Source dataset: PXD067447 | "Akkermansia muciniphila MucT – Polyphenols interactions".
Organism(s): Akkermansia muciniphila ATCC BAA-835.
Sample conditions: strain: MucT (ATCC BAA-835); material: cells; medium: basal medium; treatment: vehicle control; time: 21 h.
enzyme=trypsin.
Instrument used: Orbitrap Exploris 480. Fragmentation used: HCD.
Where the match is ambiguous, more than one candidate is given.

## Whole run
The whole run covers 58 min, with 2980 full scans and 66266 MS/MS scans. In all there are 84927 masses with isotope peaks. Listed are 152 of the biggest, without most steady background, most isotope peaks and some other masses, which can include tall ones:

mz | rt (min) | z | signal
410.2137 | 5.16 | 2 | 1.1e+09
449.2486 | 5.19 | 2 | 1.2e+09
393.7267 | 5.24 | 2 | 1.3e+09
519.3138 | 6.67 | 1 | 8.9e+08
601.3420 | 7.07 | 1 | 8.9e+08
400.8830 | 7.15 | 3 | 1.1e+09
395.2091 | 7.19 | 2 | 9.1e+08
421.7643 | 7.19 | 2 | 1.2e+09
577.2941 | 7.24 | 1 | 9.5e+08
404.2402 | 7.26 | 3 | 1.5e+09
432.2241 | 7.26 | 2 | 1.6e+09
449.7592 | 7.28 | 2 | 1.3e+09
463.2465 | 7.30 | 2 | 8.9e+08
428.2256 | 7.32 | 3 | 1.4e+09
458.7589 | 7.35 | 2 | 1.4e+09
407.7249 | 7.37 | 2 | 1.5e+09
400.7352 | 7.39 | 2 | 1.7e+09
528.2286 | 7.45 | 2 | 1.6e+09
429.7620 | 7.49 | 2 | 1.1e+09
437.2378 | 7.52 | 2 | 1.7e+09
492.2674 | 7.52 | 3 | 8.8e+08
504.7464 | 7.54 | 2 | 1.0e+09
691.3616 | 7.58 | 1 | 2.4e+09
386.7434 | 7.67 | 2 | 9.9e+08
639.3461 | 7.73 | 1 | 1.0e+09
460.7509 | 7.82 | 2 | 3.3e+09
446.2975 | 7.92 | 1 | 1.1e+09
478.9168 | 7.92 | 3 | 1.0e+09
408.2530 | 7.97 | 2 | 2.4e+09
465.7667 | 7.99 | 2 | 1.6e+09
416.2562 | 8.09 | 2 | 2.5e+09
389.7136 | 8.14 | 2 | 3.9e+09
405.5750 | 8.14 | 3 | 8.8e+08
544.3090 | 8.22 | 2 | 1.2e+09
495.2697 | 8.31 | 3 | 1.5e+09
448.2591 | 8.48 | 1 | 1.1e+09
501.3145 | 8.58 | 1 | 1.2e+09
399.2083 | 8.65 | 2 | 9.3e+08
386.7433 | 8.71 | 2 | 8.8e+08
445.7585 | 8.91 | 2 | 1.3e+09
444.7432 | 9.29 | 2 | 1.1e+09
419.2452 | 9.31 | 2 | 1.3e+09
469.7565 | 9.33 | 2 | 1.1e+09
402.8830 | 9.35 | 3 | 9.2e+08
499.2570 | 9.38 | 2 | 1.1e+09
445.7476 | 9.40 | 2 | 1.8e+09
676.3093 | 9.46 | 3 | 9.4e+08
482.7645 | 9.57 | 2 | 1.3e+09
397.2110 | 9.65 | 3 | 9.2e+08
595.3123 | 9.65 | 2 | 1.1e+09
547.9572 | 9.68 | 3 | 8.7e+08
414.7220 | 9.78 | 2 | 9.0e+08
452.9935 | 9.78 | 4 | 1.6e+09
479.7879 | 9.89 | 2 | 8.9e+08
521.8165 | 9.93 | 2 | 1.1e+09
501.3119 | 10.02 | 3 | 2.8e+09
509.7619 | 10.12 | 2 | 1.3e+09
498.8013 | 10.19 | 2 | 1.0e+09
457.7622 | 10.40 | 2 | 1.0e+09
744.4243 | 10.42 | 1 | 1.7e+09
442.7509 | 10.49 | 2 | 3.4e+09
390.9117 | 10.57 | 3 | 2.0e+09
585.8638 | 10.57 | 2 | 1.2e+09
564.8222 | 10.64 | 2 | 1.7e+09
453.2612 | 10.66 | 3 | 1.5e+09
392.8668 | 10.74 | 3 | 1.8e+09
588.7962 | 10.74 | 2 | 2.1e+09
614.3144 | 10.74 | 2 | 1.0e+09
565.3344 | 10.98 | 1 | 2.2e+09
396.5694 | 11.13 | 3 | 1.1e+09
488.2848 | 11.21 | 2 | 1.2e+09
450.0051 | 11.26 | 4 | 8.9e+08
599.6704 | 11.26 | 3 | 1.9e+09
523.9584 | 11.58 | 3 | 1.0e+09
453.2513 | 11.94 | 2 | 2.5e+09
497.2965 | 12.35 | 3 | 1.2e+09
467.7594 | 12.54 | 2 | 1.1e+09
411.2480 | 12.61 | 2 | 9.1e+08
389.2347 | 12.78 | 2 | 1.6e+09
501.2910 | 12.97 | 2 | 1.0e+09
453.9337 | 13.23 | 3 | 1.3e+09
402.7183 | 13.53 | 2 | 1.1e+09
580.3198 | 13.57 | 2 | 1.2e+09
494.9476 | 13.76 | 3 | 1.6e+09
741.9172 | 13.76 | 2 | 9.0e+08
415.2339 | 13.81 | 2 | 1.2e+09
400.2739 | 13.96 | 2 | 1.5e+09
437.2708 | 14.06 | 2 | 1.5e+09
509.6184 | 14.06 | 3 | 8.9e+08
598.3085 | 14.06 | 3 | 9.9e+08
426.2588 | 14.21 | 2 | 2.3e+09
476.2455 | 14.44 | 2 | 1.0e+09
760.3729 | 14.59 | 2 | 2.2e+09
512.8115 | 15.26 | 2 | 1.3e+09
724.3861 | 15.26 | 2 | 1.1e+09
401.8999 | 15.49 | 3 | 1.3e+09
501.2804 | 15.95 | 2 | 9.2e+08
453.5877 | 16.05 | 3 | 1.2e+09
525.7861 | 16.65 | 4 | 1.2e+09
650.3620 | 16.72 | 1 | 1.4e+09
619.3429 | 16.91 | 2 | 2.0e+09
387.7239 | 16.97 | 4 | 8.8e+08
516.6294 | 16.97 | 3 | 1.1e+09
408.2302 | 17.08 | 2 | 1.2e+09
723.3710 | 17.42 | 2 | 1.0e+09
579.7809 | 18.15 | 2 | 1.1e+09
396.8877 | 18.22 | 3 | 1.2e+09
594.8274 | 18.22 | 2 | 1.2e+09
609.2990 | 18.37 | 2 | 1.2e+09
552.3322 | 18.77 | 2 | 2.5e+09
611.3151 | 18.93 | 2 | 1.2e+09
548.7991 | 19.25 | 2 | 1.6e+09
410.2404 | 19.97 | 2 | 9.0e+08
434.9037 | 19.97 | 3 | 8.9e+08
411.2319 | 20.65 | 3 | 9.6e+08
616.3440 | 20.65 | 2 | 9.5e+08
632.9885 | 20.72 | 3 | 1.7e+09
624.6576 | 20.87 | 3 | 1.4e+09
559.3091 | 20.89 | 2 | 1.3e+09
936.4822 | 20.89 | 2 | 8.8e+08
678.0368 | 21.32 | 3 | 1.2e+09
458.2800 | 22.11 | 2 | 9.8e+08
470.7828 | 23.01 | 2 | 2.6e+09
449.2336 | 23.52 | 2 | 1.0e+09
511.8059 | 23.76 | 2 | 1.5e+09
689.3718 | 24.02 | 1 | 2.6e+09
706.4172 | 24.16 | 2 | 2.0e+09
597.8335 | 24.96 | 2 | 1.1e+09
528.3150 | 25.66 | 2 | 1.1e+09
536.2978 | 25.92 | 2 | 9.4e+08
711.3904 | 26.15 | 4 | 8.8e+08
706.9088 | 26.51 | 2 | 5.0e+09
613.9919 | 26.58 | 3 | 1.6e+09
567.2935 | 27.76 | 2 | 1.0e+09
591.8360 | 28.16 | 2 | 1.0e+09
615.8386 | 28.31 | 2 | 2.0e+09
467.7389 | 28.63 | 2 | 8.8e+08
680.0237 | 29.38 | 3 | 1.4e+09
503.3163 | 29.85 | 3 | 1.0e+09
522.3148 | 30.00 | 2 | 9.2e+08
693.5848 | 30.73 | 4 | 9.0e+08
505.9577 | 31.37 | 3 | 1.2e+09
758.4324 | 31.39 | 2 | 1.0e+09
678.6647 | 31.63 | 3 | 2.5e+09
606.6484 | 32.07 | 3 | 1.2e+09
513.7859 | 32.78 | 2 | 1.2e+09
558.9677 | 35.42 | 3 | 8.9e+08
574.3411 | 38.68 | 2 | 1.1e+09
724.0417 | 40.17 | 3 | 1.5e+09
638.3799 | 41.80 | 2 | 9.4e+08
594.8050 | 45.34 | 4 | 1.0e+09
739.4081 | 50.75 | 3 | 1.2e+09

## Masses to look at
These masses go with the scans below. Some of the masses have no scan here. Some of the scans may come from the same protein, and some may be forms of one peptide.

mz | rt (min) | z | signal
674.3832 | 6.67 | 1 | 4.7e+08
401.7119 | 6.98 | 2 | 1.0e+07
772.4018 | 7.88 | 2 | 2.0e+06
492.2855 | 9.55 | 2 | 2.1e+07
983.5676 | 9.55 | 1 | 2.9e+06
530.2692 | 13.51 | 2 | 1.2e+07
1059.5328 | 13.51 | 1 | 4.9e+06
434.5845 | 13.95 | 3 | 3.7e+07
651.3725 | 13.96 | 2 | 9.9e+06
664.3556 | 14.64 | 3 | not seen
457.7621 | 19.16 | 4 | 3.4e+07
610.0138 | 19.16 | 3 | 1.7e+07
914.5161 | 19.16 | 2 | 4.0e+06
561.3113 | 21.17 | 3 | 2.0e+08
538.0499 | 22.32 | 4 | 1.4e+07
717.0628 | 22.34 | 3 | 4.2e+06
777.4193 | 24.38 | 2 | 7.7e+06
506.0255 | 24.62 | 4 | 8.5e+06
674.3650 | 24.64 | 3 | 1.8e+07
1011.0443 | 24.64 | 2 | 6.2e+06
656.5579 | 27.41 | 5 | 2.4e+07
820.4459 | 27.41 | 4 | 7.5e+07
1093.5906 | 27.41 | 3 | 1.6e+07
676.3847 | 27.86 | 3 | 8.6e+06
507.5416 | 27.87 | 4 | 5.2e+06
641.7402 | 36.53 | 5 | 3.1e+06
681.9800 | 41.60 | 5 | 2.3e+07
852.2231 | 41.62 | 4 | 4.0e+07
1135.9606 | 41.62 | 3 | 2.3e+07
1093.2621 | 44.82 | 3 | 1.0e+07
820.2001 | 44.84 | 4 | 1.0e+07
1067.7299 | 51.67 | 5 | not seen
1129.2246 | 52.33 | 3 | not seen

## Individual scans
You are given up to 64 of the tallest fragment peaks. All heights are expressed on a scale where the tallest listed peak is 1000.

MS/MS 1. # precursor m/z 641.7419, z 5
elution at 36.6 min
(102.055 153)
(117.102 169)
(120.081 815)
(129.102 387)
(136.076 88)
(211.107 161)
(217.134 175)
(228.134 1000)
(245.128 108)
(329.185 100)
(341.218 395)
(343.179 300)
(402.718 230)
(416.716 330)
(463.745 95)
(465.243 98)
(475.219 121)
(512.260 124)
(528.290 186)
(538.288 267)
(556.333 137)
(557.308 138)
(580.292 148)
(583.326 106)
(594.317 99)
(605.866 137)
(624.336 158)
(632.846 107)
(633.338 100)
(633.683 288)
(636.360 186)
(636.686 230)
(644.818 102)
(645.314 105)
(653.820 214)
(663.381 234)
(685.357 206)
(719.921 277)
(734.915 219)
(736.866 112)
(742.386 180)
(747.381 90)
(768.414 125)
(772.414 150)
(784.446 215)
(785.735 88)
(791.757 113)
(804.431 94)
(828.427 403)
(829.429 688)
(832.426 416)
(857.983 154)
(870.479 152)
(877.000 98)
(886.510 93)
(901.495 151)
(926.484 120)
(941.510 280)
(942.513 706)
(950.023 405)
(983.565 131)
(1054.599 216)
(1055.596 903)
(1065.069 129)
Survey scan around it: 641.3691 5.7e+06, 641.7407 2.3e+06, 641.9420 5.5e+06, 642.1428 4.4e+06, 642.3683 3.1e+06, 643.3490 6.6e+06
Interpretation: FRPHFFPFTEPSFEIDVKLKVDGQAPR (99%)
From: Phenylalanine--tRNA ligase alpha subunit (pheS, B2UP39)
Annotation:
immonium E 102.055
immonium F 120.081
internal-FP-CO 217.134
internal-FP 245.128
b5 2+ 343.179
b6 2+ 416.716
b7 2+ 465.243
internal-PFTE 475.219
y5 528.290
b4 538.288
y10 2+ 556.333
b9-H2O 2+ 580.292
y11 2+ 605.866
y17 3+ 633.683
b10-H2O 2+ 644.818
b10-NH3 2+ 645.314
b10 2+ 653.820
y12 2+ 663.381
b5 685.357
y13 2+ 719.921
b12-H2O 2+ 736.866
y7 742.386
y14 2+ 784.446
y21 3+ 791.757
a6 804.431
b6 832.426
y15 2+ 857.983
y8 870.479
y16 2+ 901.495
y17-NH3 2+ 941.510
y17 2+ 950.023
y9 983.565
y19 2+ 1065.069
Probably co-isolated: VQIIGFGTFATK [z=2] - b2 228.134, b3 341.218, y6 624.336, y8 828.427, y10 1054.599

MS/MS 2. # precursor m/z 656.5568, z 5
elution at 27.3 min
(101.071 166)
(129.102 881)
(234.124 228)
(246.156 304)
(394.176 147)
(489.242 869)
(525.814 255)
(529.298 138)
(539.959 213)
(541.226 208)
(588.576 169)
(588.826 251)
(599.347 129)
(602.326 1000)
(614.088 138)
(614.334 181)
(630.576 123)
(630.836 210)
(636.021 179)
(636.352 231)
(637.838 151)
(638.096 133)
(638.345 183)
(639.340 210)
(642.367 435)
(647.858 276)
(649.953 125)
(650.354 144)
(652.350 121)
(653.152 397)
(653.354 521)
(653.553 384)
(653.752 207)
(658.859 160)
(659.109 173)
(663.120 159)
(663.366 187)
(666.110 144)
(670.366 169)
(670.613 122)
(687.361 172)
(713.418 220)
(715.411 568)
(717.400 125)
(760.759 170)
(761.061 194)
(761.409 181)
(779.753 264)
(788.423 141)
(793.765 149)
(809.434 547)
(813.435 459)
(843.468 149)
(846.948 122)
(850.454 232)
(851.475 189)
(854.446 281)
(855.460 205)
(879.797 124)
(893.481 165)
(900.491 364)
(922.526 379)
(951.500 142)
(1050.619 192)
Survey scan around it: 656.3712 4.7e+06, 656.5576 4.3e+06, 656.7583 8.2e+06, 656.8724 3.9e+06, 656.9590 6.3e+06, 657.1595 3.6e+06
Interpretation: KGELTLAQTGMKDVPREEKPAVGQLLNEAR (90%)
From: Phenylalanine--tRNA ligase alpha subunit (pheS, B2UP39)
Annotation:
immonium Q 101.071
y2 246.156
y4 489.242
b5 529.298
y5 602.326
y17 3+ 636.021
y17 3+ M+1 636.352
precursor-NH3 5+ 653.152
precursor-NH3 5+ M+1 653.354
precursor-NH3 5+ M+2 653.553
precursor-NH3 5+ M+3 653.752
b13 2+ 687.361
b7 713.418
y6 715.411
y21 3+ 779.753
b22 3+ 793.765
y22 3+ 813.435
y7 843.468
y15-NH3 2+ 846.948
y15 2+ 855.460
y24 3+ 879.797
y8 900.491

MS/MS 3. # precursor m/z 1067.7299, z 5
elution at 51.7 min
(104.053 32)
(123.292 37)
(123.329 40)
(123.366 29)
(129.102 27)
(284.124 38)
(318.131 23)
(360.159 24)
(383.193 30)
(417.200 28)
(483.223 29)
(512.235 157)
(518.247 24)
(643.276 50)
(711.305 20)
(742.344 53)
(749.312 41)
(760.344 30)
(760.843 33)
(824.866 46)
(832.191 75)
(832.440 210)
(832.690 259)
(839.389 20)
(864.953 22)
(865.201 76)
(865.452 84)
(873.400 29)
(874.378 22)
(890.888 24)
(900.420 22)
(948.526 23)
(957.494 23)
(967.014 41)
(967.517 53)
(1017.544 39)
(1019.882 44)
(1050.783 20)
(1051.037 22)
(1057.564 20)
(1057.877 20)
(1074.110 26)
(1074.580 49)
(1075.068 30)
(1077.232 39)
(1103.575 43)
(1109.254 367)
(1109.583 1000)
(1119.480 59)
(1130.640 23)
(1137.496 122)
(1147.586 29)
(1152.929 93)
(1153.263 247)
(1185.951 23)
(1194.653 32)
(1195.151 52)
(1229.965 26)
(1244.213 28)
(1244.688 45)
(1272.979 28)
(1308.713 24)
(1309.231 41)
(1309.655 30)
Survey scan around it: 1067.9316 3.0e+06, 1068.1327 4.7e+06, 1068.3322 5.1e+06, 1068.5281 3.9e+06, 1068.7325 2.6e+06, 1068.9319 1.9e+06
Interpretation: not identified

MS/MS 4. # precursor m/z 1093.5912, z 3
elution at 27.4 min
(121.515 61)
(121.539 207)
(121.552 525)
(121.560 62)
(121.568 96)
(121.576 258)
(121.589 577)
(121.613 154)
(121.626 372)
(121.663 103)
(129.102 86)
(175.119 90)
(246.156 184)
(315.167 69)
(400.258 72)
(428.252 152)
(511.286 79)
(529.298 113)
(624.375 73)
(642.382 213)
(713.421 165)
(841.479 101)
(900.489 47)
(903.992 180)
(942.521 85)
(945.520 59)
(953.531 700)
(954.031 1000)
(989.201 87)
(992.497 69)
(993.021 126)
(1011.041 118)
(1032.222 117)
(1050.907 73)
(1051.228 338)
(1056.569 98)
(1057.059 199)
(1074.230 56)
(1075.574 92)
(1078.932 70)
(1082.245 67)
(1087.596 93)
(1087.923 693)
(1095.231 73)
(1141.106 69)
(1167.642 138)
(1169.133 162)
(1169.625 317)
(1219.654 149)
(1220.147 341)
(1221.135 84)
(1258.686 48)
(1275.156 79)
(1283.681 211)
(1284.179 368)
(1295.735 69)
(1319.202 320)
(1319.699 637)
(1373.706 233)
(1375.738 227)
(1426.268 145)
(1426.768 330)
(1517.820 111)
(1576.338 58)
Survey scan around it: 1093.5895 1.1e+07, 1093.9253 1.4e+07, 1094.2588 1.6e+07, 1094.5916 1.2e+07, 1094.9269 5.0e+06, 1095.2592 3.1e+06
The same neutral mass as scan 2, at another charge and at about the same time. The peaks in common include scan 2's b5, b7, y2 and y8.
Interpretation: KGELTLAQTGMKDVPREEKPAVGQLLNEAR (99%)
From: Phenylalanine--tRNA ligase alpha subunit (pheS, B2UP39)
Annotation:
y1 175.119
y2 246.156
b3 315.167
a4 400.258
b4 428.252
b5-H2O 511.286
b5 529.298
b6-H2O 624.375
b6 642.382
b7 713.421
b8 841.479
y8 900.489
y16 2+ 903.992
b9 942.521
y17 2+ 953.531
y17 2+ M+1 954.031
b18 2+ 992.497
y18 2+ 1011.041
b19 2+ 1056.569
precursor-H2O 3+ 1087.596
precursor-NH3 3+ 1087.923
y11 1167.642
y21 2+ 1169.133
y21 2+ M+1 1169.625
y22 2+ 1219.654
y22 2+ M+1 1220.147
b12 1258.686
y23-NH3 2+ 1275.156
y23 2+ 1283.681
y23 2+ M+1 1284.179
y12 1295.735
y24 2+ 1319.202
y24 2+ M+1 1319.699
b13 1373.706
y25 2+ 1375.738
y26 2+ 1426.268
y26 2+ M+1 1426.768

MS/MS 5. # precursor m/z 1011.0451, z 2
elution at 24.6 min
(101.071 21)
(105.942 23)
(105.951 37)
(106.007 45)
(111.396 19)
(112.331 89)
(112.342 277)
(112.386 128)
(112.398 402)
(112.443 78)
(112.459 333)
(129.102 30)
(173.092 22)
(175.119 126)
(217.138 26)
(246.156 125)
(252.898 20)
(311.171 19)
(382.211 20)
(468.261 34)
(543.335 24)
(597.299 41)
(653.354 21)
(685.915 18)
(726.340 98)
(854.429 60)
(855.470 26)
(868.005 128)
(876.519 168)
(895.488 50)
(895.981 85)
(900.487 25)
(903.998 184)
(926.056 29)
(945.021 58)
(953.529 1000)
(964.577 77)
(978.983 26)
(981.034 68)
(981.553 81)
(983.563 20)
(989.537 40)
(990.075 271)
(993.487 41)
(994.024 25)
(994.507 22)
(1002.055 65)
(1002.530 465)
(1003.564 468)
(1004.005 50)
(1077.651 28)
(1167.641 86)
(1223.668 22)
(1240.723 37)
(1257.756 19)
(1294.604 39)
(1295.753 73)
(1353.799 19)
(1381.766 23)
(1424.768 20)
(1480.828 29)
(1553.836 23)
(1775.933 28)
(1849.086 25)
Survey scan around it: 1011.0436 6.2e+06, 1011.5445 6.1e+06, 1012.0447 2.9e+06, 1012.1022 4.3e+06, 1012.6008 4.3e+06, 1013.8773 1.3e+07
Against scan 2, the neutral mass is about 1257.67 Da lighter. Recurring here: scan 2's y2, y8 and y15 2+.
Interpretation: DVPREEKPAVGQLLNEAR (99%)
From: Phenylalanine--tRNA ligase alpha subunit (pheS, B2UP39)
Annotation:
immonium Q 101.071
y1 175.119
y2 246.156
b4 468.261
b5 597.299
b6 726.340
b7 854.429
y15 2+ 855.470
y16-NH3 2+ 895.488
y8 900.487
y16 2+ 903.998
y17-NH3 2+ 945.021
y17 2+ 953.529
y9-H2O 981.553
precursor-H2O 2+ 1002.055
precursor-NH3 2+ 1002.530
y11 1167.641
y12 1295.753
y13 1424.768
y14 1553.836
b16 1775.933

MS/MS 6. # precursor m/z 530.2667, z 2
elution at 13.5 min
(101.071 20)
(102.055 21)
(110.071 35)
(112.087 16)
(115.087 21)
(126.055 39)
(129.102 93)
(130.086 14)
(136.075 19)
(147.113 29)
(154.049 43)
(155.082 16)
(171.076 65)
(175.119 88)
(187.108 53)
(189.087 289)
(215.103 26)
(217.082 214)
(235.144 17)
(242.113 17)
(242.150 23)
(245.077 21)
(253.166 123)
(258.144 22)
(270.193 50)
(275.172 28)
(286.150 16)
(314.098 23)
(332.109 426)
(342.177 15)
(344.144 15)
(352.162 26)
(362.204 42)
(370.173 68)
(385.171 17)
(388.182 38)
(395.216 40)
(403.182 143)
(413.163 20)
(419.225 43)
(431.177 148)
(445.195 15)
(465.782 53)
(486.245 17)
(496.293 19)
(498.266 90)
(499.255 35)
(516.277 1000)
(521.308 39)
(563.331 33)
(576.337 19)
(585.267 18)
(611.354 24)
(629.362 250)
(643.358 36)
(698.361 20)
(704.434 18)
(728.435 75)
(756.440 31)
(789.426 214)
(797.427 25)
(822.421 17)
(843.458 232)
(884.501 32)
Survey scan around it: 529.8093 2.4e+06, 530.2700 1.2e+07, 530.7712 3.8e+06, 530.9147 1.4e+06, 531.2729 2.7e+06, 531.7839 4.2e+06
Interpretation: SEDVIPGSQK (90%)
From: Uncharacterized protein (Amuc_0900, B2UQJ8)
Annotation:
immonium Q 101.071
immonium E 102.055
y1-H2O 129.102
y1-NH3 130.086
y1 147.113
internal-PG 155.082
internal-DV-CO 187.108
a2 189.087
internal-DV 215.103
b2 217.082
internal-PGS 242.113
internal-ED 245.077
y2-NH3 258.144
y2 275.172
b3-H2O 314.098
b3 332.109
internal-EDV 344.144
y3 362.204
internal-PGSQ 370.173
a4 403.182
b4-H2O 413.163
y4 419.225
b4 431.177
y5-H2O 498.266
y5-NH3 499.255
y5 516.277
y6-H2O 611.354
y6 629.362
y7 728.435
y8 843.458

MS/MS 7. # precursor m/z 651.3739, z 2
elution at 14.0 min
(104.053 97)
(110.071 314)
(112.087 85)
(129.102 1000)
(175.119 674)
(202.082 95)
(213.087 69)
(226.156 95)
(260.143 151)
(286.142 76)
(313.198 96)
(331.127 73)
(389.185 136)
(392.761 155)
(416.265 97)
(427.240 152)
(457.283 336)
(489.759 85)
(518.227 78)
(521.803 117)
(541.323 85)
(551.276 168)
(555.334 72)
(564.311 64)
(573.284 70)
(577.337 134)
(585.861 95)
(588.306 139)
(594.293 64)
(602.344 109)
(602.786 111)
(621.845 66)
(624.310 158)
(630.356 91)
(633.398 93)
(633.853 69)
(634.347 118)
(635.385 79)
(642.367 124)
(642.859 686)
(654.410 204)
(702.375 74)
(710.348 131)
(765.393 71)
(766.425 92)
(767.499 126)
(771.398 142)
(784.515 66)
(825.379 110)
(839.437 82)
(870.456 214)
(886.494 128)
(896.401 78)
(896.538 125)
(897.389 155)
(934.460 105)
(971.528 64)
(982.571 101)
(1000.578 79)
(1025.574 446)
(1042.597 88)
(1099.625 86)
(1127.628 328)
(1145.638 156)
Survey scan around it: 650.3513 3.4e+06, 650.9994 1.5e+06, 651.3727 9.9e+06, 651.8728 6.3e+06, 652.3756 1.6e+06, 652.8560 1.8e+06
Interpretation: MKEEIVRIQR (99%)
From: Phenylalanine--tRNA ligase alpha subunit (pheS, B2UP39)
Annotation:
immonium M 104.053
immonium R-NH3 112.087
y1 175.119
b2 260.143
b3 389.185
y6 2+ 392.761
y3 416.265
y7 2+ 457.283
b4 518.227
y8 2+ 521.803
y4-NH3 555.334
b9 2+ 564.311
y9-NH3 2+ 577.337
y9 2+ 585.861
precursor-H2O 2+ 642.367
precursor-NH3 2+ 642.859
y5-NH3 654.410
y6-NH3 767.499
y6 784.515
b7 886.494
y7-NH3 896.538
y8-NH3 1025.574
y8 1042.597
a9 1099.625
b9 1127.628

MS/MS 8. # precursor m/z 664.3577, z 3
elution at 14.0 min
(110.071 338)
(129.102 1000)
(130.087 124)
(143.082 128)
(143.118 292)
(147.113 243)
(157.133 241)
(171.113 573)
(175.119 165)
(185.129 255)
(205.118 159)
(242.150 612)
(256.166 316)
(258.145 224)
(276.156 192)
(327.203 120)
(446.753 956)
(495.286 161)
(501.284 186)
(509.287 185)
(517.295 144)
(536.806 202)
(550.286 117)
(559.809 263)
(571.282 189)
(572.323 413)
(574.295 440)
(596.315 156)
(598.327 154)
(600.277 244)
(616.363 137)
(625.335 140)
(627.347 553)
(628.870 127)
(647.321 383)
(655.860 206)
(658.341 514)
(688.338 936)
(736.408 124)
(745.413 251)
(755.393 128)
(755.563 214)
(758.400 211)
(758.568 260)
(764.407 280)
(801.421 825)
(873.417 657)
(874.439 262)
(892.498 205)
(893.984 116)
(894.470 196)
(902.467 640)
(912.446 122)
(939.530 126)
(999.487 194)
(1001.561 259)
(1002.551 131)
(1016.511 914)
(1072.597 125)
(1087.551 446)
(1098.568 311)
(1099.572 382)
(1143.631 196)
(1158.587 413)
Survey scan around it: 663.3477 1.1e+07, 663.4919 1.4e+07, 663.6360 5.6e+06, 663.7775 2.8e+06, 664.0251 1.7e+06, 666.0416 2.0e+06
Interpretation: RLIEDHKPLEKEPAESV at M+1 (75%)
From: Uncharacterized protein (Amuc_0900, B2UQJ8), if the peptide is right
Annotation:
immonium H 110.071
y2 205.118
b7 2+ 446.753
y15 3+ 574.295
b5 627.347
a6 736.408
b6 764.407
b7 892.498
y10 1098.568
y10 M+1 1099.572

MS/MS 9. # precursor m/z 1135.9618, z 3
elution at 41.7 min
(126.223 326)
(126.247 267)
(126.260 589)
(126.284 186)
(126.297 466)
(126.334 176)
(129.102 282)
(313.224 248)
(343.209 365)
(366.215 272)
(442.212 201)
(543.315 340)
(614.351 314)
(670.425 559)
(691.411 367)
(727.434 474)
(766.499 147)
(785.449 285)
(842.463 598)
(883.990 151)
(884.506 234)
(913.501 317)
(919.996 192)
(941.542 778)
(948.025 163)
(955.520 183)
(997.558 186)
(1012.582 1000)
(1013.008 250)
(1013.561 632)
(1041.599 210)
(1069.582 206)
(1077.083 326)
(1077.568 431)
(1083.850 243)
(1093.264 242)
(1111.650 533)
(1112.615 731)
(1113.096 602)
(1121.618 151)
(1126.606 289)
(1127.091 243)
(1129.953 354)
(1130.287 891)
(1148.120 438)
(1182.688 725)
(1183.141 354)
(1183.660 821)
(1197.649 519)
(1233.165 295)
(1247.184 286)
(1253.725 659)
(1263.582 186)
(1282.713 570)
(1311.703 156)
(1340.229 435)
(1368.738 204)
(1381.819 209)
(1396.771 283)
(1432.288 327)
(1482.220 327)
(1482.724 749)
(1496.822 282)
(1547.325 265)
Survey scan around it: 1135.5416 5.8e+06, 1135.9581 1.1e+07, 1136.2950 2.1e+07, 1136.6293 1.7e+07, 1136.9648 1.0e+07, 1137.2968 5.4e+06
Interpretation: KAITEALDAKLEEVQAQADKAAVAGVDLTLPAR (99%)
From: Phenylalanine--tRNA ligase alpha subunit (pheS, B2UP39)
Annotation:
b3 313.224
y3 343.209
b5 543.315
b6 614.351
y6 670.425
y14 2+ 691.411
b7 727.434
y7 785.449
b8 842.463
y18 2+ 883.990
b9 913.501
b17 2+ 919.996
y9 941.542
y19 2+ 948.025
b18 2+ 955.520
y20 2+ 997.558
y10 1012.582
b10 1041.599
y31 3+ 1069.582
b20 2+ 1077.083
y32 3+ 1093.264
y11 1111.650
b21 2+ 1112.615
y22 2+ 1126.606
precursor-H2O 3+ 1129.953
precursor-NH3 3+ 1130.287
b22 2+ 1148.120
y12 1182.688
y23 2+ 1183.141
b23 2+ 1197.649
b24 2+ 1233.165
y24 2+ 1247.184
y13 1253.725
y25 2+ 1282.713
y26 2+ 1340.229
b27 2+ 1368.738
y14 1381.819
y27 2+ 1396.771
y28 2+ 1432.288
y15 1496.822
y30 2+ 1547.325

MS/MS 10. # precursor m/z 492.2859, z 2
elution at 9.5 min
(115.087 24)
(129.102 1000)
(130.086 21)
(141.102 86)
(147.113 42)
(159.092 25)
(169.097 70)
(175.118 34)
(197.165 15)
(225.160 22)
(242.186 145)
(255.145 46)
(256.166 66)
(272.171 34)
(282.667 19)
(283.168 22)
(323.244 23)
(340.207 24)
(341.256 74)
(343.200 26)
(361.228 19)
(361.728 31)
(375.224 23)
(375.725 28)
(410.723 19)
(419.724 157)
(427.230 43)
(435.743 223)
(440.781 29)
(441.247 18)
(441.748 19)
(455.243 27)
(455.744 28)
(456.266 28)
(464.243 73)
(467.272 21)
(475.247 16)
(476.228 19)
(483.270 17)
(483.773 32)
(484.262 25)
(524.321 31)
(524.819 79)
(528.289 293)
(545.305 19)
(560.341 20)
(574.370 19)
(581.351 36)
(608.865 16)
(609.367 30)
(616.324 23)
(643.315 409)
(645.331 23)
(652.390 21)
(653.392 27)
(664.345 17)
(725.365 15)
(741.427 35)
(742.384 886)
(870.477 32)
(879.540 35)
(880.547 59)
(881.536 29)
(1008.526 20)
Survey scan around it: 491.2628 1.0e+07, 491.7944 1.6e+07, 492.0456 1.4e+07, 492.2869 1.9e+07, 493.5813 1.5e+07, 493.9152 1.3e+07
Compared with scan 1, this peptide measures about 2221.12 Da lighter. The peaks in common include that scan's y5, y7 and y8.
Interpretation: LKVDGQAPR (99%)
From: Phenylalanine--tRNA ligase alpha subunit (pheS, B2UP39)
Annotation:
internal-AP-CO 141.102
internal-AP 169.097
y1 175.118
b2-NH3 225.160
b2 242.186
y2-NH3 255.145
y2 272.171
b3-H2O 323.244
b3 341.256
internal-KVD 343.200
y8-NH3 2+ 427.230
y8 2+ 435.743
precursor-NH3 2+ 483.773
y5 528.289
y6 643.315
y7 742.384
y8 870.477

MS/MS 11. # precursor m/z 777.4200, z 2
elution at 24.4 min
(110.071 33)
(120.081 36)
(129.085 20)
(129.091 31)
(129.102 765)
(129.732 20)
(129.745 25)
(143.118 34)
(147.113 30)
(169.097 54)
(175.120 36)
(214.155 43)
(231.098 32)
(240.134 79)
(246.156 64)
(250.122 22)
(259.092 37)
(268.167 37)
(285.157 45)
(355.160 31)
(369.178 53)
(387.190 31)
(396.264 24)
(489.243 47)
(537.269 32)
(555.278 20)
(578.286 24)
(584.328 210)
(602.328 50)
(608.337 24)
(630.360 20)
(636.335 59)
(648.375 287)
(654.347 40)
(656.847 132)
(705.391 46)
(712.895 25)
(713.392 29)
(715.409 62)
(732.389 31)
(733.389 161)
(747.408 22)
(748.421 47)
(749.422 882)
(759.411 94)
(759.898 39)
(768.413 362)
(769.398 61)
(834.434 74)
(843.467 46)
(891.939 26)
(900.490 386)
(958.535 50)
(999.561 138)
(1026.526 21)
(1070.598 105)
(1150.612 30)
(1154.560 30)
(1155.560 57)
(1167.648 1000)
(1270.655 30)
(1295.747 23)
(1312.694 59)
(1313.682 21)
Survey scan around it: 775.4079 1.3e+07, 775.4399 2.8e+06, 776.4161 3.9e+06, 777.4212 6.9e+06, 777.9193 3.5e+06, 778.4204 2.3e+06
Against scan 5, the neutral mass is about 467.25 Da lighter. Shared peaks include that scan's y1, y2, y8, y11 and y12. Moved by the same mass: that scan's b6 to 259.092 (b2 here), b7 to 387.190 (b3 here).
Interpretation: EEKPAVGQLLNEAR (99%)
From: Phenylalanine--tRNA ligase alpha subunit (pheS, B2UP39)
Annotation:
internal-PA 169.097
y1 175.120
a2 231.098
y2 246.156
b2 259.092
internal-PAV 268.167
internal-VGQ 285.157
b3-H2O 369.178
b3 387.190
internal-KPAV 396.264
y4 489.243
b5-H2O 537.269
b5 555.278
y11 2+ 584.328
y5 602.328
b6-H2O 636.335
y12 2+ 648.375
b6 654.347
y13 2+ 712.895
y13 2+ M+1 713.392
y6 715.409
precursor-H2O 2+ 768.413
y7 843.467
y8 900.490
y9 999.561
y10 1070.598
y11-NH3 1150.612
y11 1167.648
y12 1295.747

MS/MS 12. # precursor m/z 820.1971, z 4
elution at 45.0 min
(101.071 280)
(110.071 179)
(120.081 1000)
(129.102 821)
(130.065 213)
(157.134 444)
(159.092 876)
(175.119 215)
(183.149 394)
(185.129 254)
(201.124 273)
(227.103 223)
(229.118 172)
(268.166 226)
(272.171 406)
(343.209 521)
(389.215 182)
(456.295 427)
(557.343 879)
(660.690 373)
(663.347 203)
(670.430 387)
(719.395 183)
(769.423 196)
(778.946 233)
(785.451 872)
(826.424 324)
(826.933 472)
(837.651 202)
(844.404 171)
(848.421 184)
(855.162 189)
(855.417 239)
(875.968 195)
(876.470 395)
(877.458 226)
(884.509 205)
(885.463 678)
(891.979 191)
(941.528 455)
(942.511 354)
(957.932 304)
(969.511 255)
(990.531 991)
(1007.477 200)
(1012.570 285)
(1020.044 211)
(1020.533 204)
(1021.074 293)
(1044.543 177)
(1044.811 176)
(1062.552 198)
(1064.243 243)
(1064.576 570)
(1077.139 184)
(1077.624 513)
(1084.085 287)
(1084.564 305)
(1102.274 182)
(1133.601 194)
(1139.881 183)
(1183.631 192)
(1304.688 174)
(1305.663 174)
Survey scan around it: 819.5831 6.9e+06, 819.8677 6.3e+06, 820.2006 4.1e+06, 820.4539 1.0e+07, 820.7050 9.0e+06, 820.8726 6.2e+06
Against scan 9, this peptide measures about 128.10 Da lighter. The peaks in common include that scan's y3, y6, y7, y9 and y10. Moved by the same mass, divided by the ion's charge: scan 9's b22 2+ to 1084.085 (b21 2+ here), b23 2+ to 1133.601 (b22 2+ here), b27 2+ to 1304.688 (b26 2+ here).
Interpretation: AITEALDAKLEEVQAQADKAAVAGVDLTLPAR (90%)
From: Phenylalanine--tRNA ligase alpha subunit (pheS, B2UP39)
Annotation:
immonium Q 101.071
a2 157.134
y1 175.119
b2 185.129
b3-H2O 268.166
y3 343.209
y4 456.295
y5 557.343
y6 670.430
y7 785.451
y8 884.509
y9 941.528
y10 1012.570
b21 2+ 1084.085
b22 2+ 1133.601
b26 2+ 1304.688

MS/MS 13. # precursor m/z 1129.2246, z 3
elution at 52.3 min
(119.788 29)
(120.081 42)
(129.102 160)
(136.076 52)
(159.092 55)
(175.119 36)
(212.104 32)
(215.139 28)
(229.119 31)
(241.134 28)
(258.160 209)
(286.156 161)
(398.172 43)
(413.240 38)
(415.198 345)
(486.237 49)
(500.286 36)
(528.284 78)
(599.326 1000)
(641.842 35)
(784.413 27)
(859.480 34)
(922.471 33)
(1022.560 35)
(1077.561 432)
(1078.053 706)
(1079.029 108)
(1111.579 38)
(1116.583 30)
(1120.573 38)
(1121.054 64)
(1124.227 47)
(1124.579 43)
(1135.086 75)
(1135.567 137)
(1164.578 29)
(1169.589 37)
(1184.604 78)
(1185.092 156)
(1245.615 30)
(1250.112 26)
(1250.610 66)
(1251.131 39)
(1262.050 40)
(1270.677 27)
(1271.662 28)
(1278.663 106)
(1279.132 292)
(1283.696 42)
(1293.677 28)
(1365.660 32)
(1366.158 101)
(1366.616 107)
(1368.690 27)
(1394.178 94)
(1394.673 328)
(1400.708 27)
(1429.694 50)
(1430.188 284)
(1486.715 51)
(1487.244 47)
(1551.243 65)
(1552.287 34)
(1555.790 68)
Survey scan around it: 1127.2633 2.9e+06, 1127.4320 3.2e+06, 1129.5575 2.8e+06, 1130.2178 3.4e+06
Interpretation: WVEIAGC[+71.0371]GMVDPNVFEAVDRELGLDPGAQAR (40%)
From: Phenylalanine--tRNA ligase alpha subunit (pheS, B2UP39), if the peptide is right
Annotation:
immonium F 120.081
immonium W 159.092
y1 175.119
internal-PN 212.104
internal-VE 229.119
a2 258.160
b2 286.156
internal-VEIA 413.240
b3 415.198
a4 500.286
b4 528.284
b5 599.326
y12 2+ 641.842
y15 2+ 784.413
y17 2+ 922.471
y20 2+ 1077.561
y20 2+ M+1 1078.053
y21 2+ 1135.086
y22 2+ 1184.604
y23 2+ 1250.112
y23 2+ M+1 1250.610
y25 2+ 1365.660
y25 2+ M+1 1366.158
b25 2+ 1394.178
y27 2+ 1429.694

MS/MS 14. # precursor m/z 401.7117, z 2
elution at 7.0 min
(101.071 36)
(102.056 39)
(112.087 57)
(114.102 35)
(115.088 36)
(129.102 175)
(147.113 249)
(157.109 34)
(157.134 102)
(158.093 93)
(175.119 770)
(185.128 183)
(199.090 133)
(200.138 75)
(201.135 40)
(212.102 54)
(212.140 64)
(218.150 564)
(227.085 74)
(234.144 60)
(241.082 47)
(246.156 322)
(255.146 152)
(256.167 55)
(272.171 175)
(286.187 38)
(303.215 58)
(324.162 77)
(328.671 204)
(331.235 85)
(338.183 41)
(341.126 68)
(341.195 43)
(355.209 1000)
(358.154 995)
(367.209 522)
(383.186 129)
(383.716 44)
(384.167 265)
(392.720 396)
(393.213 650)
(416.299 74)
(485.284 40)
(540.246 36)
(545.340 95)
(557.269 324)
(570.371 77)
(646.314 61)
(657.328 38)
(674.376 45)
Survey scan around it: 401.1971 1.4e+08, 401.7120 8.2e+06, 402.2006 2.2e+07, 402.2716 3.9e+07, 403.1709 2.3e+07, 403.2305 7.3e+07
Interpretation: RGVEDAR (90%)
From: Phenylalanine--tRNA ligase alpha subunit (pheS, B2UP39)
Annotation:
immonium E 102.056
immonium R-NH3 112.087
y1-H2O 157.109
y1-NH3 158.093
y1 175.119
y2 246.156
b5-NH3 540.246
b5 557.269
y6 646.314

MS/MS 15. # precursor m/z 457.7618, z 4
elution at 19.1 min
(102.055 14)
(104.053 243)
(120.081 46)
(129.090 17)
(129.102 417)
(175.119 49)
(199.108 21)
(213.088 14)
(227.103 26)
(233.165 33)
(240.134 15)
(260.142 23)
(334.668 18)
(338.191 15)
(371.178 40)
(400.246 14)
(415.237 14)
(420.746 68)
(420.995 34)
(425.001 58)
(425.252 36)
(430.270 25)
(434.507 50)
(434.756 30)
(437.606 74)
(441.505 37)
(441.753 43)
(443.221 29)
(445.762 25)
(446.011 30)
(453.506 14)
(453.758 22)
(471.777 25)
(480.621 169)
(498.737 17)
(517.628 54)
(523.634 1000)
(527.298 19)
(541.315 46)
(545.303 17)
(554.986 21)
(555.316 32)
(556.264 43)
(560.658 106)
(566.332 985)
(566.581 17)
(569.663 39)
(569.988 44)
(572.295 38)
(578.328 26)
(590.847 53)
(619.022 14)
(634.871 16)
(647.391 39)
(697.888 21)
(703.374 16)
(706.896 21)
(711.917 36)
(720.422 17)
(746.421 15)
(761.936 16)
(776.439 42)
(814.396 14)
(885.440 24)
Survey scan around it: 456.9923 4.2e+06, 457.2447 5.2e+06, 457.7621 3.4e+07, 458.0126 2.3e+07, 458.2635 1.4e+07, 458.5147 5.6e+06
Compared with scan 7, this peptide measures about 526.28 Da heavier. The peaks in common include scan 7's b2 and y1. Moved by the same mass, divided by the ion's charge: that scan's y7 2+ to 720.422 (y12 2+ here).
Interpretation: MKEEIVRIQRDALAR (99%)
From: Phenylalanine--tRNA ligase alpha subunit (pheS, B2UP39)
Annotation:
immonium E 102.055
immonium M 104.053
y1 175.119
b2 260.142
b3-H2O 371.178
y7 2+ 415.237
y14 4+ 425.001
y14 4+ M+1 425.252
y11 3+ 437.606
precursor-NH3 4+ 453.506
precursor-NH3 4+ M+1 453.758
y8 2+ 471.777
y12 3+ 480.621
y13 3+ 523.634
y5-H2O 527.298
y9-NH3 2+ 541.315
y5 545.303
b9-H2O 2+ 555.316
y14 3+ 566.332
y10-NH3 2+ 590.847
y11-NH3 2+ 647.391
y12-NH3 2+ 711.917
y12 2+ 720.422
y13-NH3 2+ 776.439

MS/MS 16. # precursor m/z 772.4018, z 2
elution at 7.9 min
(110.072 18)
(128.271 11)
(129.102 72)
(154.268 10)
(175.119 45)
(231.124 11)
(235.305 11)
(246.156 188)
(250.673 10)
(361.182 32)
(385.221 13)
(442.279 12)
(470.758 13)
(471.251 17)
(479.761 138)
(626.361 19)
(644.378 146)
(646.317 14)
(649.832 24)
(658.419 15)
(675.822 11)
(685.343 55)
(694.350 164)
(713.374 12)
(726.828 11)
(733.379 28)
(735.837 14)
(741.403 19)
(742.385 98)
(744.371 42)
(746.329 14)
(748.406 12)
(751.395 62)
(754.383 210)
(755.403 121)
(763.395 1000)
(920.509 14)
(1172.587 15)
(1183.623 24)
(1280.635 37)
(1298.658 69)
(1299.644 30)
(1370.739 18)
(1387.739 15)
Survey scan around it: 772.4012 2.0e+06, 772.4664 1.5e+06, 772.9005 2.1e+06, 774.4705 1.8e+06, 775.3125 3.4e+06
Relative to scan 14, the neutral mass is about 741.38 Da heavier. The peaks in common include that scan's y1, y2 and y6. Moved by the same mass: scan 14's b5 to 1298.658 (b12 here).
Interpretation: IAQASDRRGVEDAR (99%)
From: Phenylalanine--tRNA ligase alpha subunit (pheS, B2UP39)
Annotation:
y1 175.119
y2 246.156
y3 361.182
y8-H2O 2+ 470.758
b5 471.251
y8 2+ 479.761
y6 646.317
b12 2+ 649.832
b13 2+ 685.343
b7 742.385
precursor-H2O 2+ 763.395
b11 1183.623
b12-H2O 1280.635
b12 1298.658

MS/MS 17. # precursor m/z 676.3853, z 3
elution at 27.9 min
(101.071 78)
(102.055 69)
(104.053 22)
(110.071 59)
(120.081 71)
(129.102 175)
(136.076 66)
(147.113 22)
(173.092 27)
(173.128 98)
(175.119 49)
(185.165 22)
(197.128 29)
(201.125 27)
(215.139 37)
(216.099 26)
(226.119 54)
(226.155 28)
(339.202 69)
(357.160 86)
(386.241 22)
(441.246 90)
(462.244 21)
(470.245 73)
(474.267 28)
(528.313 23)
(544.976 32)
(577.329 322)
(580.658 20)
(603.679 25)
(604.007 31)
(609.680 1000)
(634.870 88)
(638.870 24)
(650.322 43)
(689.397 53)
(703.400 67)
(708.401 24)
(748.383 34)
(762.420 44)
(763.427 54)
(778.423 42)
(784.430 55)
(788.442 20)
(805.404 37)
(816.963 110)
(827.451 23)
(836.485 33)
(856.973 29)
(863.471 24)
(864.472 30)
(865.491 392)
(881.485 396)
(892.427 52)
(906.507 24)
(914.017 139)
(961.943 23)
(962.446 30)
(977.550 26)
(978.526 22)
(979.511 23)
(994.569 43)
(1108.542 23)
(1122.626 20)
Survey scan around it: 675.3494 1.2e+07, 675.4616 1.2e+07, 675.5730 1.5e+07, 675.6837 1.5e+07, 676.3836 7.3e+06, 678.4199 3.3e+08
Interpretation: SLPPGGLHPLTIVRDEAVR (90%)
From: Phenylalanine--tRNA ligase alpha subunit (pheS, B2UP39)
Annotation:
immonium E 102.055
immonium H 110.071
a2 173.128
y1 175.119
b2 201.125
internal-PGGLH 462.244
y4 474.267
y16 3+ 577.329
y17 3+ 609.680
y11 2+ 634.870
y12 2+ 703.400
y15 2+ 816.963
y16-NH3 2+ 856.973
y16 2+ 865.491
y17 2+ 914.017

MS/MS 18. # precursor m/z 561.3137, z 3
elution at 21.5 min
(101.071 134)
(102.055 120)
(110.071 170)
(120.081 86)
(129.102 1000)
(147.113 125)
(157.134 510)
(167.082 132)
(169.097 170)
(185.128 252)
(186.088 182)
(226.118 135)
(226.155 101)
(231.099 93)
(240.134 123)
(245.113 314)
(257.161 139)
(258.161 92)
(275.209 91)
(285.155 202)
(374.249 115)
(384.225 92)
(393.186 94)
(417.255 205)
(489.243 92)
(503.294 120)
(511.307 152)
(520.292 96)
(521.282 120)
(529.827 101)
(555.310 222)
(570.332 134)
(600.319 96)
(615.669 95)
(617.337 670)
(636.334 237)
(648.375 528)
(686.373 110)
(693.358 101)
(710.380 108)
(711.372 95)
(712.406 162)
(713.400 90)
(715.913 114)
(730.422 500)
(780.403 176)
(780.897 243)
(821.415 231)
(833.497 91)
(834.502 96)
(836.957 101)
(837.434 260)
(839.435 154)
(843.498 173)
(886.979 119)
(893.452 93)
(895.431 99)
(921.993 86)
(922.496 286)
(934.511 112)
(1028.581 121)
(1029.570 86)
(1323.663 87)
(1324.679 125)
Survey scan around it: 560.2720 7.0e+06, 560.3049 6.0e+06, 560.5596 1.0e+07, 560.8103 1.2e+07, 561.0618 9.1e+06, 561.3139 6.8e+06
Against scan 11, the neutral mass is about 128.09 Da heavier. Moved by the same mass: scan 11's y2 to 374.249 (y3 here), y4 to 617.337 (y5 here), y5 to 730.422 (y6 here), y6 to 843.498 (y7 here), y8 to 1028.581 (y9 here).
Interpretation: EEKPAVGQLLNEARK (99%)
From: Phenylalanine--tRNA ligase alpha subunit (pheS, B2UP39)
Annotation:
immonium Q 101.071
a1 102.055
y1-H2O 129.102
y1 147.113
a2 231.099
internal-VGQ 285.155
y3 374.249
y4 503.294
precursor-H2O 3+ 555.310
y5-NH3 600.319
y5 617.337
b6-H2O 636.334
y12 2+ 648.375
b7-H2O 693.358
b7 711.372
y6-H2O 712.406
y6-NH3 713.400
y6 730.422
b8-H2O 821.415
b8 839.435
y7 843.498
b9-H2O 934.511
y9 1028.581

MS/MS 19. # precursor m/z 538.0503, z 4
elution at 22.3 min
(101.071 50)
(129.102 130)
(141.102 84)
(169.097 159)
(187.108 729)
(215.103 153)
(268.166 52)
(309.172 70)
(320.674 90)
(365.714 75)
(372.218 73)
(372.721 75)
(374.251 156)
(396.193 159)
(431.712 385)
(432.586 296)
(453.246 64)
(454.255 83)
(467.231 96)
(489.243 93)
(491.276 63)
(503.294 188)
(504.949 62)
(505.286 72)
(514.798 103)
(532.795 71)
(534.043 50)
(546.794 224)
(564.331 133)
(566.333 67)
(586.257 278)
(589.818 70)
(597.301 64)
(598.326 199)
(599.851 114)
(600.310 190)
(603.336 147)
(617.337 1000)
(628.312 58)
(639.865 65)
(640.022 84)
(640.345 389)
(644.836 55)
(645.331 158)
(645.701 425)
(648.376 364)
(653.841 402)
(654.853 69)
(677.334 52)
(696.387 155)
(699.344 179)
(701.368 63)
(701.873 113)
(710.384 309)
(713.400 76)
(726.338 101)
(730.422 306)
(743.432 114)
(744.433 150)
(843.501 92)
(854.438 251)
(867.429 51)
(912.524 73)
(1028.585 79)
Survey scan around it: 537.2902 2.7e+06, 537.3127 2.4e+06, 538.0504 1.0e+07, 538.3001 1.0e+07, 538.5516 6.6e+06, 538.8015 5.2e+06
Compared with scan 5, the neutral mass is about 128.10 Da heavier. The peaks in common include that scan's b5, b6 and b7. Moved by the same mass: scan 5's y2 to 374.251 (y3 here), y8 to 1028.585 (y9 here).
Interpretation: DVPREEKPAVGQLLNEARK (99%)
From: Phenylalanine--tRNA ligase alpha subunit (pheS, B2UP39)
Annotation:
immonium Q 101.071
y1-H2O 129.102
internal-PA-CO 141.102
internal-PA 169.097
a2 187.108
b2 215.103
internal-PAV 268.166
y5 2+ 309.172
y6 2+ 365.714
y3 374.251
y12 3+ 432.586
internal-PAVGQ 453.246
y4 503.294
y9 2+ 514.798
y10 2+ 564.331
internal-PAVGQL 566.333
b11 2+ 589.818
b5 597.301
y11 2+ 599.851
y5-NH3 600.310
y5 617.337
y12-NH3 2+ 639.865
internal-PREEK 640.345
b12-H2O 2+ 644.836
b12-NH3 2+ 645.331
y17 3+ 645.701
y12 2+ 648.376
b12 2+ 653.841
b13-NH3 2+ 701.873
b13 2+ 710.384
y6-NH3 713.400
b6 726.338
y6 730.422
y7 843.501
b7 854.438
y9 1028.585

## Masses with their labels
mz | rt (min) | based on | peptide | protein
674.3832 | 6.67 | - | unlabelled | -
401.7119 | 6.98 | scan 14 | RGVEDAR | pheS
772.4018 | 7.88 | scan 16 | IAQASDRRGVEDAR | pheS
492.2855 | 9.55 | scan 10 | LKVDGQAPR | pheS
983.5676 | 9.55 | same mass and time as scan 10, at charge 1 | LKVDGQAPR | pheS
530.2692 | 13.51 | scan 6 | SEDVIPGSQK | Uncharacterized protein (B2UQJ8)
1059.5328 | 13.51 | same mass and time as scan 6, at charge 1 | SEDVIPGSQK | Uncharacterized protein (B2UQJ8)
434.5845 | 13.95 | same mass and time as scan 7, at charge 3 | MKEEIVRIQR | pheS
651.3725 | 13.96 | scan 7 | MKEEIVRIQR | pheS
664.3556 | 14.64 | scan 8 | RLIEDHKPLEKEPAESV at M+1 (uncertain) | Uncharacterized protein (B2UQJ8), if the peptide is right
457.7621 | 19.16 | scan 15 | MKEEIVRIQRDALAR | pheS
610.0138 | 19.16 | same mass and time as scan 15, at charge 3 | MKEEIVRIQRDALAR | pheS
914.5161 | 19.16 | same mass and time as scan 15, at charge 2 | MKEEIVRIQRDALAR | pheS
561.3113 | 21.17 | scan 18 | EEKPAVGQLLNEARK | pheS
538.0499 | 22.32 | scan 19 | DVPREEKPAVGQLLNEARK | pheS
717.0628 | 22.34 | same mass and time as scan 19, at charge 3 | DVPREEKPAVGQLLNEARK | pheS
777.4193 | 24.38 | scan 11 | EEKPAVGQLLNEAR | pheS
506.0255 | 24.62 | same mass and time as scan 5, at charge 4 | DVPREEKPAVGQLLNEAR | pheS
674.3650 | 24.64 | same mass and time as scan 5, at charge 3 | DVPREEKPAVGQLLNEAR | pheS
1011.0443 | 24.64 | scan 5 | DVPREEKPAVGQLLNEAR | pheS
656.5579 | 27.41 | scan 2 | KGELTLAQTGMKDVPREEKPAVGQLLNEAR | pheS
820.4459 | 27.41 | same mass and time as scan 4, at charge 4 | KGELTLAQTGMKDVPREEKPAVGQLLNEAR | pheS
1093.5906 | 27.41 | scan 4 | KGELTLAQTGMKDVPREEKPAVGQLLNEAR | pheS
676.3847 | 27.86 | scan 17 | SLPPGGLHPLTIVRDEAVR | pheS
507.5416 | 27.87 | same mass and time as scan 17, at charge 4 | SLPPGGLHPLTIVRDEAVR | pheS
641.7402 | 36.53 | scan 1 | FRPHFFPFTEPSFEIDVKLKVDGQAPR | pheS
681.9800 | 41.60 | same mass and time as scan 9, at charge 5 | KAITEALDAKLEEVQAQADKAAVAGVDLTLPAR | pheS
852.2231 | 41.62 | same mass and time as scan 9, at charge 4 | KAITEALDAKLEEVQAQADKAAVAGVDLTLPAR | pheS
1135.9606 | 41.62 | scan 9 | KAITEALDAKLEEVQAQADKAAVAGVDLTLPAR | pheS
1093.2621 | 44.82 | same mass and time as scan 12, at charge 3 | AITEALDAKLEEVQAQADKAAVAGVDLTLPAR | pheS
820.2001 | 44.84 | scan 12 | AITEALDAKLEEVQAQADKAAVAGVDLTLPAR | pheS
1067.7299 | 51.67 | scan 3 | unlabelled | -
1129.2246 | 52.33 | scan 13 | WVEIAGC[+71.0371]GMVDPNVFEAVDRELGLDPGAQAR (only a guess) | pheS, if the peptide is right

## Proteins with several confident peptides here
- Scans 1, 2, 4, 5, 7, 9, 10, 11, 12, 14, 15, 16, 17, 18 and 19: 14 peptides of Phenylalanine--tRNA ligase alpha subunit (pheS, B2UP39). These scans cover residues 1-29, 36-117 and 243-269 of its 341 residues. Scan 13 may belong here too.